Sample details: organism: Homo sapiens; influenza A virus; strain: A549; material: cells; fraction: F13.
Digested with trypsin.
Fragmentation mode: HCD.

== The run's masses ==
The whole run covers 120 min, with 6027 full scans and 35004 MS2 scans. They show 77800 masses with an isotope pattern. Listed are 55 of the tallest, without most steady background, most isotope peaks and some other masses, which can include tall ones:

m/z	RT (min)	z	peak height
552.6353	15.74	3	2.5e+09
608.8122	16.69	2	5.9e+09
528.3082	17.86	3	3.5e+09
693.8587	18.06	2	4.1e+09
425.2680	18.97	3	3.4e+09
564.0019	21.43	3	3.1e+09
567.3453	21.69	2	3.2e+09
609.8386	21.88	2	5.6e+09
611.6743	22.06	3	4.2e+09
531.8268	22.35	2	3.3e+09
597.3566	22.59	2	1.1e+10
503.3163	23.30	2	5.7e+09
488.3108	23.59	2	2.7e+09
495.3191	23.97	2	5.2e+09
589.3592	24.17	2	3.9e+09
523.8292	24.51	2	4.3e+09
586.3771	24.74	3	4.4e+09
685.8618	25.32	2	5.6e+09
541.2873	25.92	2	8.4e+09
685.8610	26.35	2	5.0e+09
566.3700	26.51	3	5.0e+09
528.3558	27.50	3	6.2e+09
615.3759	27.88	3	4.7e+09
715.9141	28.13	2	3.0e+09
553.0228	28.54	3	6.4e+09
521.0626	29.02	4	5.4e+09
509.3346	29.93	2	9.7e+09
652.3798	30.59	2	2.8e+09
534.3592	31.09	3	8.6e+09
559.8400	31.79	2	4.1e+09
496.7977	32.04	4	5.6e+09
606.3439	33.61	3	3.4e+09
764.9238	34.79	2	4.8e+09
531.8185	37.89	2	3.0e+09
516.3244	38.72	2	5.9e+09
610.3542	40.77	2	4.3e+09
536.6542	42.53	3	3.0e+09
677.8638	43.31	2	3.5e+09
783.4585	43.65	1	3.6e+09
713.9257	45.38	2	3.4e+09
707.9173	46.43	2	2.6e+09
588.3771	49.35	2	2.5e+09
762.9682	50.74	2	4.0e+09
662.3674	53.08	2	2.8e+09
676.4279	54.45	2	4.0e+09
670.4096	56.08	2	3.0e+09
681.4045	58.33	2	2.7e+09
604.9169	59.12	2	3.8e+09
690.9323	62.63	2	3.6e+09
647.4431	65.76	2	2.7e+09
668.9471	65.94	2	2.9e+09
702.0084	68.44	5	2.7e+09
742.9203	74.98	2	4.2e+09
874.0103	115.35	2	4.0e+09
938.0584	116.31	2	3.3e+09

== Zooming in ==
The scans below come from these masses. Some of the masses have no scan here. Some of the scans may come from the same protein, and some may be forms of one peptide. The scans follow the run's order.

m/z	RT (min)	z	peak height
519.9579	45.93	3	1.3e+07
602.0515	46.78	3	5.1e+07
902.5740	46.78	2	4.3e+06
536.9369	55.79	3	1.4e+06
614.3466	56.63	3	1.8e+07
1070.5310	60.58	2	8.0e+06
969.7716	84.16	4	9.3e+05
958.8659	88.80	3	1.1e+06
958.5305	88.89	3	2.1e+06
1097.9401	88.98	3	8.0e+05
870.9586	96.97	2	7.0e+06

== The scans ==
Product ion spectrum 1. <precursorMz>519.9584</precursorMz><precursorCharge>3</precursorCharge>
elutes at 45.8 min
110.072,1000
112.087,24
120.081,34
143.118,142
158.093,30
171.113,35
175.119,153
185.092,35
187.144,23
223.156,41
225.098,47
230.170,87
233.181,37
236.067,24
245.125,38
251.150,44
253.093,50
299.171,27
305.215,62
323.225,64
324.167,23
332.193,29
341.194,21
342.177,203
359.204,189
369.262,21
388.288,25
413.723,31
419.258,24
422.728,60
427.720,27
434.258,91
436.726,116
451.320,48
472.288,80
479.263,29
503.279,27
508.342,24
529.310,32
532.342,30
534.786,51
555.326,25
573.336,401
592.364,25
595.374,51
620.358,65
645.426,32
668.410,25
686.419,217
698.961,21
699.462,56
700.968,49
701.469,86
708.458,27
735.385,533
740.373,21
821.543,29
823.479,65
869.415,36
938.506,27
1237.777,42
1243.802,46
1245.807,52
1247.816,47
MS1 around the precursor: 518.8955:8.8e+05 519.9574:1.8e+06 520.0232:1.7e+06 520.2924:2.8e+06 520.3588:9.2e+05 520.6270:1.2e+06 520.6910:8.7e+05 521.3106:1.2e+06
Ion assignments:
175.119 → y(1) +R
359.204 → y(3) +PS
472.288 → y(4) +I
573.336 → y(5) +T
686.419 → y(6) +L
823.479 → y(7) +H
938.506 → y(8) +D
434.258 → b(1) +(tmtpro)-E
620.358 → b(3) +SV
735.385 → b(4) +D
436.726 → b(5)²⁺ +H
158.093 → y(1)-NH3
245.125 → y(2)-NH3
341.194 → y(3)-H2O
342.177 → y(3)-NH3
555.326 → y(5)-H2O
668.410 → y(6)-H2O
503.279 → b(2)-H2O
427.720 → b(5)-H2O²⁺
534.786 → b(7)-H2O²⁺
592.364 → a(3)
185.092 → int PS
223.156 → int HL-CO
225.098 → int DH-CO
251.150 → int HL
253.093 → int DH
110.072 → imm H
112.087 → imm R-NH3
305.215 → cleaved tag
Candidate: (tmtpro)-ESVDHLTIPSR [0.99]

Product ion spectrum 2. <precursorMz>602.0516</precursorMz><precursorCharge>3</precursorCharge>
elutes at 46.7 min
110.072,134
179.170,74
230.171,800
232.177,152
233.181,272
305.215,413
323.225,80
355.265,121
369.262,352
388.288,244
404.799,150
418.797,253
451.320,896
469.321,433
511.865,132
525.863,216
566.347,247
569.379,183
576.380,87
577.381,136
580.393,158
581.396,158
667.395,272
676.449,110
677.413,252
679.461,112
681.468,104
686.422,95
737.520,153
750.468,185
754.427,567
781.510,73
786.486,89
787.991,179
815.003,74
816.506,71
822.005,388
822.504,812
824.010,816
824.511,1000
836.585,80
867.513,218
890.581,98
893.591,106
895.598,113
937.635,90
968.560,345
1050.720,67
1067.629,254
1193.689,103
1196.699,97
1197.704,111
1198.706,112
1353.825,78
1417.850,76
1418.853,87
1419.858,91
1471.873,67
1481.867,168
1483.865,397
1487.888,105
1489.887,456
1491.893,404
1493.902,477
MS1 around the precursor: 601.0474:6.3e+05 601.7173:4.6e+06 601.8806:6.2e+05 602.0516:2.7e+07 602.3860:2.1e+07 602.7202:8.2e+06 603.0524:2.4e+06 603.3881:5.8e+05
Ion assignments:
451.320 → y(1) +K(tmtpro)
566.347 → y(2) +D
667.395 → y(3) +T
754.427 → y(4) +S
867.513 → y(5) +L
968.560 → y(6) +T
1067.629 → y(7) +V
737.520 → b(1) +(tmtpro)-K(tmtpro)
369.262 → b(1)²⁺
836.585 → b(2) +V
418.797 → b(2)²⁺
937.635 → b(3) +T
469.321 → b(3)²⁺
1050.720 → b(4) +L
525.863 → b(4)²⁺
569.379 → b(5)²⁺ +S
1353.825 → b(7) +TD
677.413 → b(7)²⁺
305.215 → cleaved tag
Candidate: (tmtpro)-K(tmtpro)VTLSTDK(tmtpro) [0.99]

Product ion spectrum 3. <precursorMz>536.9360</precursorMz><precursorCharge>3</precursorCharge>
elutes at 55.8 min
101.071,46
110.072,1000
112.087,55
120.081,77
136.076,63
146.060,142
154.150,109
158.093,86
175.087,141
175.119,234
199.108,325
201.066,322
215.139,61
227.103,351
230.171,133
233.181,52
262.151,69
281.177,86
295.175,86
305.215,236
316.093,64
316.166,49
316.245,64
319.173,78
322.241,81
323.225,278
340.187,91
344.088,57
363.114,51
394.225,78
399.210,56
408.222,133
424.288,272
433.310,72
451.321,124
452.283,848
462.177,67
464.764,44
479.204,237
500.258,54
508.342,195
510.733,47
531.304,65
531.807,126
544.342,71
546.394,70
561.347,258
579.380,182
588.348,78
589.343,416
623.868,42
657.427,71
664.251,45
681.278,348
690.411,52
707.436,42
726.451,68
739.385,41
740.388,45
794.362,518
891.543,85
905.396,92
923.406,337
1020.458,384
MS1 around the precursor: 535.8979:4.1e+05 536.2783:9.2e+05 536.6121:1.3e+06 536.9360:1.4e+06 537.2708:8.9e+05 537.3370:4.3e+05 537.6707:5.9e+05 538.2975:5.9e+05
Ion assignments:
175.119 → y(1) +R
319.173 → y(3) +SG
479.204 → y(4) +C(cam)
681.278 → y(5) +W(ox)
794.362 → y(6) +L
923.406 → y(7) +E
1020.458 → y(8) +P
510.733 → y(8)²⁺
452.283 → b(1) +(tmtpro)-F
589.343 → b(2) +H
295.175 → b(2)²⁺
408.222 → b(4)²⁺ +PE
464.764 → b(5)²⁺ +L
158.093 → y(1)-NH3
462.177 → y(4)-NH3
664.251 → y(5)-NH3
905.396 → y(7)-H2O
424.288 → a(1)
561.347 → a(2)
199.108 → int PE-CO
227.103 → int PE
316.166 → int LW(ox)
340.187 → int PEL
363.114 → int W(ox)C(cam)
110.072 → imm H
112.087 → imm R-NH3
120.081 → imm F
305.215 → cleaved tag
Candidate: (tmtpro)-FHPELW(ox)C(cam)SGR [0.90]

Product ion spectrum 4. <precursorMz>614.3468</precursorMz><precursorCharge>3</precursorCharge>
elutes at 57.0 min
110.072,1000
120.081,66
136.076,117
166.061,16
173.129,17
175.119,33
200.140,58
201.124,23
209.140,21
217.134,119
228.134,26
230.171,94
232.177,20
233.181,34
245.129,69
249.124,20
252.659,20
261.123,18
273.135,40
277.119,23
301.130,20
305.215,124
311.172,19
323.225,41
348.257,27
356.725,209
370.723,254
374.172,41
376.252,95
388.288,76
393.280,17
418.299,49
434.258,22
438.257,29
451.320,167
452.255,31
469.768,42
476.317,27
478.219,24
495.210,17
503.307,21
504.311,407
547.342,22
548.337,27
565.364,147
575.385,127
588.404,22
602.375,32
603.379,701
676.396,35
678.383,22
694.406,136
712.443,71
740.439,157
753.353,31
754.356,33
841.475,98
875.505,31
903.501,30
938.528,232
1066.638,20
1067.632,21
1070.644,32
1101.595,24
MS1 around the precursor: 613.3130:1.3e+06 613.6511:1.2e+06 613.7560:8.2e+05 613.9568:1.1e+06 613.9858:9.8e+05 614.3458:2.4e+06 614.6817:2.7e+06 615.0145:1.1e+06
Ion assignments:
451.320 → y(1) +K(tmtpro)
565.364 → y(2) +N
694.406 → y(3) +E
841.475 → y(4) +F
938.528 → y(5) +P
469.768 → y(5)²⁺
1101.595 → y(6) +Y
376.252 → b(1) +(tmtpro)-A
504.311 → b(2) +Q
603.379 → b(3) +V
740.439 → b(4) +H
370.723 → b(4)²⁺
903.501 → b(5) +Y
452.255 → b(5)²⁺
548.337 → y(2)-NH3
676.396 → y(3)-H2O
348.257 → a(1)
476.317 → a(2)
575.385 → a(3)
712.443 → a(4)
875.505 → a(5)
200.140 → int QV-CO
217.134 → int PF-CO
228.134 → int QV
245.129 → int PF
249.124 → int FE-CO
261.123 → int YP
273.135 → int HY-CO
277.119 → int FE
301.130 → int HY
374.172 → int PFE
110.072 → imm H
120.081 → imm F
136.076 → imm Y
305.215 → cleaved tag
Candidate: (tmtpro)-AQVHYPFENK(tmtpro) [0.99]

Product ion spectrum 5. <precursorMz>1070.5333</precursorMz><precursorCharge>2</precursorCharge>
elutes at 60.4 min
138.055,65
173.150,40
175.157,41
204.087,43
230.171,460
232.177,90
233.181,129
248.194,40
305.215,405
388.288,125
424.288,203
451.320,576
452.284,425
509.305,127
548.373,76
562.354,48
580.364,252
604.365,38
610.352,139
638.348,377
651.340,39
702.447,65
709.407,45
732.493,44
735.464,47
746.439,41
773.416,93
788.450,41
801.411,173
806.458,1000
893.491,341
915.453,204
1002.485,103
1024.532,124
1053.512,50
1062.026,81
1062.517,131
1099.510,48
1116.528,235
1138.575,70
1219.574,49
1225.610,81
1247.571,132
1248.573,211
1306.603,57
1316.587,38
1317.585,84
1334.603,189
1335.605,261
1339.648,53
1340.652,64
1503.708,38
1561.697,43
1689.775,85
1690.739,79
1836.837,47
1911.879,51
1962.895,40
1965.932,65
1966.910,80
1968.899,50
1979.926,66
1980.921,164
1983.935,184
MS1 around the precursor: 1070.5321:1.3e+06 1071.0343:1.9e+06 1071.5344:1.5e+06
Ion assignments:
451.320 → y(1) +K(tmtpro)
580.364 → y(2) +E
709.407 → y(3) +E
806.458 → y(4) +P
893.491 → y(5) +S
1024.532 → y(6) +M
1138.575 → y(7) +N
1225.610 → y(8) +S
1339.648 → y(9) +N
452.284 → b(1) +(tmtpro)-F
509.305 → b(2) +G
638.348 → b(3) +E
801.411 → b(4) +Y
915.453 → b(5) +N
1002.485 → b(6) +S
1116.528 → b(7) +N
1247.571 → b(8) +M
1334.603 → b(9) +S
562.354 → y(2)-H2O
788.450 → y(4)-H2O
1099.510 → b(7)-NH3
1316.587 → b(9)-H2O
1317.585 → b(9)-NH3
424.288 → a(1)
610.352 → a(3)
773.416 → a(4)
1219.574 → a(8)
1306.603 → a(9)
1062.026 → prec-NH3²⁺
305.215 → cleaved tag
1335.605 → b(9) iso1
1340.652 → y(9) iso1
Candidate: (tmtpro)-FGEYNSNMSPEEK(tmtpro) [0.99]

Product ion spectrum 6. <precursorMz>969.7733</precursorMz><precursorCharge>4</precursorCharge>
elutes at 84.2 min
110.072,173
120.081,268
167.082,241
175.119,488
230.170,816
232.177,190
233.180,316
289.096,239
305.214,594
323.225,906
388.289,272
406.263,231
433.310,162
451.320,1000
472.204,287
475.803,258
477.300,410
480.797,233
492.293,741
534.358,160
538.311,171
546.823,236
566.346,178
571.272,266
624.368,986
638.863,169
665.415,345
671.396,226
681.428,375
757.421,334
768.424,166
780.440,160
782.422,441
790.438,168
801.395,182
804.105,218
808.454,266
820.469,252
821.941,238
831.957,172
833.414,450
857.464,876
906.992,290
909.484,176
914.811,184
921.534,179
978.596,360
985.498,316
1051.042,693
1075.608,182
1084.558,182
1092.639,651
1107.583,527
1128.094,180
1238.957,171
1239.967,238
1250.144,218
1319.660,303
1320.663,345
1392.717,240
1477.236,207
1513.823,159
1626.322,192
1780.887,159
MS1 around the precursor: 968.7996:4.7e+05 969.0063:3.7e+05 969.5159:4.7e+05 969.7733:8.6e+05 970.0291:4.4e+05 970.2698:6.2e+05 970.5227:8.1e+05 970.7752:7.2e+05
Ion assignments:
451.320 → y(1) +K(tmtpro)
566.346 → y(2) +D
665.415 → y(3) +V
780.440 → y(4) +D
909.484 → y(5) +E
671.396 → y(6)²⁺ +K(tmtpro)
1513.823 → y(8) +GD
757.421 → y(8)²⁺
821.941 → y(9)²⁺ +E
857.464 → y(10)²⁺ +A
906.992 → y(11)²⁺ +V
1051.042 → y(13)²⁺ +C(cam)Q
1107.583 → y(14)²⁺ +I
1250.144 → y(17)²⁺ +GEV
1392.717 → y(20)²⁺ +PST
534.358 → b(2) +K(tmtpro)T
681.428 → b(3) +F
978.596 → b(6) +PTV
1092.639 → b(7) +N
546.823 → b(7)²⁺
638.863 → b(9)²⁺ +PS
782.422 → b(12)²⁺ +TGE
831.957 → b(13)²⁺ +V
433.310 → y(1)-H2O
480.797 → b(6)-H2O²⁺
1075.608 → b(7)-NH3
538.311 → b(7)-NH3²⁺
289.096 → int C(cam)Q
472.204 → int PSTGE
571.272 → int PSTGEV
120.081 → imm F
305.214 → cleaved tag
Candidate: K(tmtpro)TFPTVNPSTGEVIC(cam)QVAEGDK(tmtpro)EDVDK(tmtpro) [0.98]

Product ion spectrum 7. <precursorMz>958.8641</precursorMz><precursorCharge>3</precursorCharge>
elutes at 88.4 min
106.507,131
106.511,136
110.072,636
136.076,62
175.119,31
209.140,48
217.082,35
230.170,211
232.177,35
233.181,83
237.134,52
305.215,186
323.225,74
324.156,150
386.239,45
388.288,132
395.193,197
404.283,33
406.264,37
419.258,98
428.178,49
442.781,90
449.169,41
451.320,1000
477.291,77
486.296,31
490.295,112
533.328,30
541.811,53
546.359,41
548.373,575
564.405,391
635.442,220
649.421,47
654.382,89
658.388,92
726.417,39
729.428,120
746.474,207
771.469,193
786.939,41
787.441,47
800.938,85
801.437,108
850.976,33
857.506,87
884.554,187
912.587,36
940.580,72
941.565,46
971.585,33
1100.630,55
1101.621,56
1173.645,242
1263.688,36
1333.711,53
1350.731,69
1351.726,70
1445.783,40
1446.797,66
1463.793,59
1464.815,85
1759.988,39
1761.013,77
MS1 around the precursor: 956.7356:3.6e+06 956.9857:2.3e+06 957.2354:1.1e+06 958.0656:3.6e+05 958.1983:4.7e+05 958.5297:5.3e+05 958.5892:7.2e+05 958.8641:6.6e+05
Ion assignments:
451.320 → y(1) +K(tmtpro)
548.373 → y(2) +P
649.421 → y(3) +T
746.474 → y(4) +P
1173.645 → y(8)
419.258 → b(1) +(tmtpro)-N
490.295 → b(2) +A
658.388 → b(4) +PA
771.469 → b(5) +L
884.554 → b(6) +I
971.585 → b(7) +S
1100.630 → b(8) +E
1263.688 → b(9) +Y
1350.731 → b(10) +S
800.938 → b(12)²⁺ +LH
857.506 → y(5)-NH3
209.140 → int HV-CO
217.082 → int SE
237.134 → int HV
428.178 → int PSDQ
110.072 → imm H
136.076 → imm Y
305.215 → cleaved tag
801.437 → b(12)²⁺ iso1
1351.726 → b(10) iso1
Candidate: (tmtpro)-NAPALISEYSLHVPSDQPTPK(tmtpro) picked at isotope +2 [0.99]

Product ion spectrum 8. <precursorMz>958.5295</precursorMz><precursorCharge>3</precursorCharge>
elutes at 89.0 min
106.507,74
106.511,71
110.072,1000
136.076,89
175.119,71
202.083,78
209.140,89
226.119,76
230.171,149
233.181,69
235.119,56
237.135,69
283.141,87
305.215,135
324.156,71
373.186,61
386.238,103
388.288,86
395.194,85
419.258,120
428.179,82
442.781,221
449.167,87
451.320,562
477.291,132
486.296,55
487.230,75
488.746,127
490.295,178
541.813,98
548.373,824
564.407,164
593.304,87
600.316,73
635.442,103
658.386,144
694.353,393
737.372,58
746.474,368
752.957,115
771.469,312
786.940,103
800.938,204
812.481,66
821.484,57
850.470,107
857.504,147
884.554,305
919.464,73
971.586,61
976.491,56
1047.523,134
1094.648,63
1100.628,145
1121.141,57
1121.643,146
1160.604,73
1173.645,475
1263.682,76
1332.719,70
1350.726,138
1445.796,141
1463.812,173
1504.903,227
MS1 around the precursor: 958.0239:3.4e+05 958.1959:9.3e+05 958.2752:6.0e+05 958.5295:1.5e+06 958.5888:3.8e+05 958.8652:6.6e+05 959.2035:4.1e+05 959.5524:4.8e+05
Ion assignments:
451.320 → y(1) +K(tmtpro)
548.373 → y(2) +P
746.474 → y(4) +PT
1173.645 → y(8)
419.258 → b(1) +(tmtpro)-N
490.295 → b(2) +A
658.386 → b(4) +PA
771.469 → b(5) +L
884.554 → b(6) +I
971.586 → b(7) +S
1100.628 → b(8) +E
1263.682 → b(9) +Y
1350.726 → b(10) +S
1463.812 → b(11) +L
800.938 → b(12)²⁺ +H
850.470 → b(13)²⁺ +V
857.504 → y(5)-NH3
1332.719 → b(10)-H2O
1445.796 → b(11)-H2O
209.140 → int HV-CO
226.119 → int QP
237.135 → int HV
428.179 → int PSDQ
110.072 → imm H
136.076 → imm Y
305.215 → cleaved tag
Candidate: (tmtpro)-NAPALISEYSLHVPSDQPTPK(tmtpro) picked at isotope +1 [0.99]

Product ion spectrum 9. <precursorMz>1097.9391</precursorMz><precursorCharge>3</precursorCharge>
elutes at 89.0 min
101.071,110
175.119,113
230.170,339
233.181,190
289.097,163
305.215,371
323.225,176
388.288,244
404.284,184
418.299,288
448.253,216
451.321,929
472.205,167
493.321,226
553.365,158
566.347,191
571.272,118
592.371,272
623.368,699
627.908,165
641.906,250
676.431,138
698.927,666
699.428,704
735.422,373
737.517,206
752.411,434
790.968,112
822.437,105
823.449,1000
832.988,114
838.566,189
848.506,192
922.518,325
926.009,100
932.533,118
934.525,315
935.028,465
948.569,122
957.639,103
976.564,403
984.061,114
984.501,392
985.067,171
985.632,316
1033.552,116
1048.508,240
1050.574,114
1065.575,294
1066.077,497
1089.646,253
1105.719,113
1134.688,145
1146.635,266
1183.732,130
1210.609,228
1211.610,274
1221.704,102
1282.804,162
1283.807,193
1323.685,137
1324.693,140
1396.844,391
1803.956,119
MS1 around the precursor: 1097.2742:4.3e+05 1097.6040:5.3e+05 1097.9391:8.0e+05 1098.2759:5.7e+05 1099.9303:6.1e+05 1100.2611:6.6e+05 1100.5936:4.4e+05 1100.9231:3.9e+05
Ion assignments:
451.321 → y(1) +K(tmtpro)
566.347 → y(2) +D
623.368 → y(3) +G
752.411 → y(4) +E
823.449 → y(5) +A
922.518 → y(6) +V
1050.574 → y(7) +Q
1210.609 → y(8) +C(cam)
1323.685 → y(9) +I
737.517 → b(1) +(tmtpro)-K(tmtpro)
838.566 → b(2) +T
985.632 → b(3) +F
493.321 → b(3)²⁺
1183.732 → b(5) +PT
592.371 → b(5)²⁺
1282.804 → b(6) +V
641.906 → b(6)²⁺
1396.844 → b(7) +N
698.927 → b(7)²⁺
790.968 → b(9)²⁺ +PS
934.525 → b(12)²⁺ +TGE
984.061 → b(13)²⁺ +V
1033.552 → y(7)-NH3
926.009 → b(12)-NH3²⁺
957.639 → a(3)
289.097 → int C(cam)Q
472.205 → int PSTGE
571.272 → int PSTGEV
101.071 → imm Q
305.215 → cleaved tag
699.428 → b(7)²⁺ iso1
935.028 → b(12)²⁺ iso1
1211.610 → y(8) iso1
1283.807 → b(6) iso1
1324.693 → y(9) iso1
Candidate: (tmtpro)-K(tmtpro)TFPTVNPSTGEVIC(cam)QVAEGDK(tmtpro) picked at isotope +2 [0.99]

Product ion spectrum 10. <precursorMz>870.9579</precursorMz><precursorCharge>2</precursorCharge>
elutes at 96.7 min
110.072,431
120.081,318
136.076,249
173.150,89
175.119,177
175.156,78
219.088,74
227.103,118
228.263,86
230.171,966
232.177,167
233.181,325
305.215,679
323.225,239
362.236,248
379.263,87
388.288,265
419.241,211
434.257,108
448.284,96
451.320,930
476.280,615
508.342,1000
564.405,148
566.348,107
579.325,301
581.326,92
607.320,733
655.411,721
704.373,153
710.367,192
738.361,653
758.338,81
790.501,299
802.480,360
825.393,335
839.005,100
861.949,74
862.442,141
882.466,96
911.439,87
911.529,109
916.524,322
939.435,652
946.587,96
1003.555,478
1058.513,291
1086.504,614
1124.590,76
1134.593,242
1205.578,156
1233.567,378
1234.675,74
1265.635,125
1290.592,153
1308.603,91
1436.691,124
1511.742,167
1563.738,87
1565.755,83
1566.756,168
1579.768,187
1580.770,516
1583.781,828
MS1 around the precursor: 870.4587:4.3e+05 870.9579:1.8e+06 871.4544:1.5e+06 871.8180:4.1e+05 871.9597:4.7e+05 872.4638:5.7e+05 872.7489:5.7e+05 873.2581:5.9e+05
Ion assignments:
451.320 → y(1) +K(tmtpro)
508.342 → y(2) +G
655.411 → y(3) +F
802.480 → y(4) +F
916.524 → y(5) +N
1003.555 → y(6) +S
1134.593 → y(7) +M
1265.635 → y(8) +M
362.236 → b(1) +(tmtpro)-G
476.280 → b(2) +N
607.320 → b(3) +M
738.361 → b(4) +M
825.393 → b(5) +S
939.435 → b(6) +N
1086.504 → b(7) +F
1233.567 → b(8) +F
1290.592 → b(9) +G
448.284 → a(2)
579.325 → a(3)
710.367 → a(4)
911.439 → a(6)
1058.513 → a(7)
1205.578 → a(8)
861.949 → prec-H2O²⁺
862.442 → prec-NH3²⁺
120.081 → imm F
305.215 → cleaved tag
Candidate: (tmtpro)-GNMMSNFFGK(tmtpro) [0.99]

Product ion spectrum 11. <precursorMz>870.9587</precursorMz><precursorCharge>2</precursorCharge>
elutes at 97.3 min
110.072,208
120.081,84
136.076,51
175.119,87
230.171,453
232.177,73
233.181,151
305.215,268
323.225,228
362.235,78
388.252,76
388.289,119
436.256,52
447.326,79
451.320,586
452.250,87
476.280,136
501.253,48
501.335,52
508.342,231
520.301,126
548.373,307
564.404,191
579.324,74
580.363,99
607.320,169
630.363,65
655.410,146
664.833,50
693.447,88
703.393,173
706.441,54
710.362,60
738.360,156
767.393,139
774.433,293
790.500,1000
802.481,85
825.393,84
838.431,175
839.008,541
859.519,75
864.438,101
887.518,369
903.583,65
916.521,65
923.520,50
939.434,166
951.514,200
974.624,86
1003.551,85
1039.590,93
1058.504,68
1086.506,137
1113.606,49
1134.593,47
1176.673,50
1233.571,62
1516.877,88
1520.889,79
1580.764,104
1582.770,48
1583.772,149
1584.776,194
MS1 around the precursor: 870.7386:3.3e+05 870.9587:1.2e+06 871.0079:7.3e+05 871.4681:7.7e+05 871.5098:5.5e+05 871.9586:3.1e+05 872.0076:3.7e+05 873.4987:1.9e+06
Same precursor as scan 10. The peaks in common include that scan's b(8), y(1), y(2), y(3), y(4), y(5), y(6) and y(7).
Ion assignments:
451.320 → y(1) +K(tmtpro)
508.342 → y(2) +G
655.410 → y(3) +F
802.481 → y(4) +F
916.521 → y(5) +N
1003.551 → y(6) +S
1134.593 → y(7) +M
362.235 → b(1) +(tmtpro)-G
476.280 → b(2) +N
607.320 → b(3) +M
738.360 → b(4) +M
825.393 → b(5) +S
939.434 → b(6) +N
1086.506 → b(7) +F
1233.571 → b(8) +F
579.324 → a(3)
710.362 → a(4)
1058.504 → a(7)
120.081 → imm F
305.215 → cleaved tag
Candidate: (tmtpro)-GNMMSNFFGK(tmtpro) [0.99]
Likely co-fragmented peptide: (tmtpro)-M(ox)ISDAIPELK(tmtpro) (2+, m/z 871.01): y(2) 564.404, y(3) 693.447, b(4) 767.393, y(4) 790.500, b(5) 838.431, y(5) 903.583, b(6) 951.514, y(6) 974.624, y(8) 1176.673

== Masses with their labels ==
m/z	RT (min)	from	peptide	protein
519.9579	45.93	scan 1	(tmtpro)-ESVDHLTIPSR	IARS1
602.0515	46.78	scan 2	(tmtpro)-K(tmtpro)VTLSTDK(tmtpro)	IARS1
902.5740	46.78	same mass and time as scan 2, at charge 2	(tmtpro)-K(tmtpro)VTLSTDK(tmtpro)	IARS1
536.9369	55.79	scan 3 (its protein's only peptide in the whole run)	(tmtpro)-FHPELW(ox)C(cam)SGR	ITPRIP (rests on one peptide)
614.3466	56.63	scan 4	(tmtpro)-AQVHYPFENK(tmtpro)	IARS1
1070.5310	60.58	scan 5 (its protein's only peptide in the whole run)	(tmtpro)-FGEYNSNMSPEEK(tmtpro)	NOP14 (rests on one peptide)
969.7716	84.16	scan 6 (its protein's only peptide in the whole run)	K(tmtpro)TFPTVNPSTGEVIC(cam)QVAEGDK(tmtpro)EDVDK(tmtpro)	ALDH2 (rests on one peptide)
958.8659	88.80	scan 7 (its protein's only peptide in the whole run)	(tmtpro)-NAPALISEYSLHVPSDQPTPK(tmtpro) picked at isotope +2	ITPRIP (rests on one peptide)
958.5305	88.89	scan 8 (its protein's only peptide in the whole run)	(tmtpro)-NAPALISEYSLHVPSDQPTPK(tmtpro) picked at isotope +1	ITPRIP (rests on one peptide)
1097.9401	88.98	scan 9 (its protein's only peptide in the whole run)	(tmtpro)-K(tmtpro)TFPTVNPSTGEVIC(cam)QVAEGDK(tmtpro) picked at isotope +2	ALDH2 (rests on one peptide)
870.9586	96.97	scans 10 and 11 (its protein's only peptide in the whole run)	(tmtpro)-GNMMSNFFGK(tmtpro)	POLD3 (rests on one peptide)

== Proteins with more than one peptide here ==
- Scans 1, 2 and 4: 3 peptides of Isoleucine--tRNA ligase, cytoplasmic (IARS1, P41252). These scans cover residues 501-511, 536-545 and 878-885 of its 1262 residues.
- Scans 3, 7 and 8: 2 peptides of Inositol 1,4,5-trisphosphate receptor-interacting protein (ITPRIP, Q8IWB1). These scans cover residues 222-231 and 526-546 of its 547 residues.
- Scans 6 and 9: 2 peptides of Aldehyde dehydrogenase, mitochondrial (ALDH2, P05091). These scans cover residues 52-78 of its 517 residues.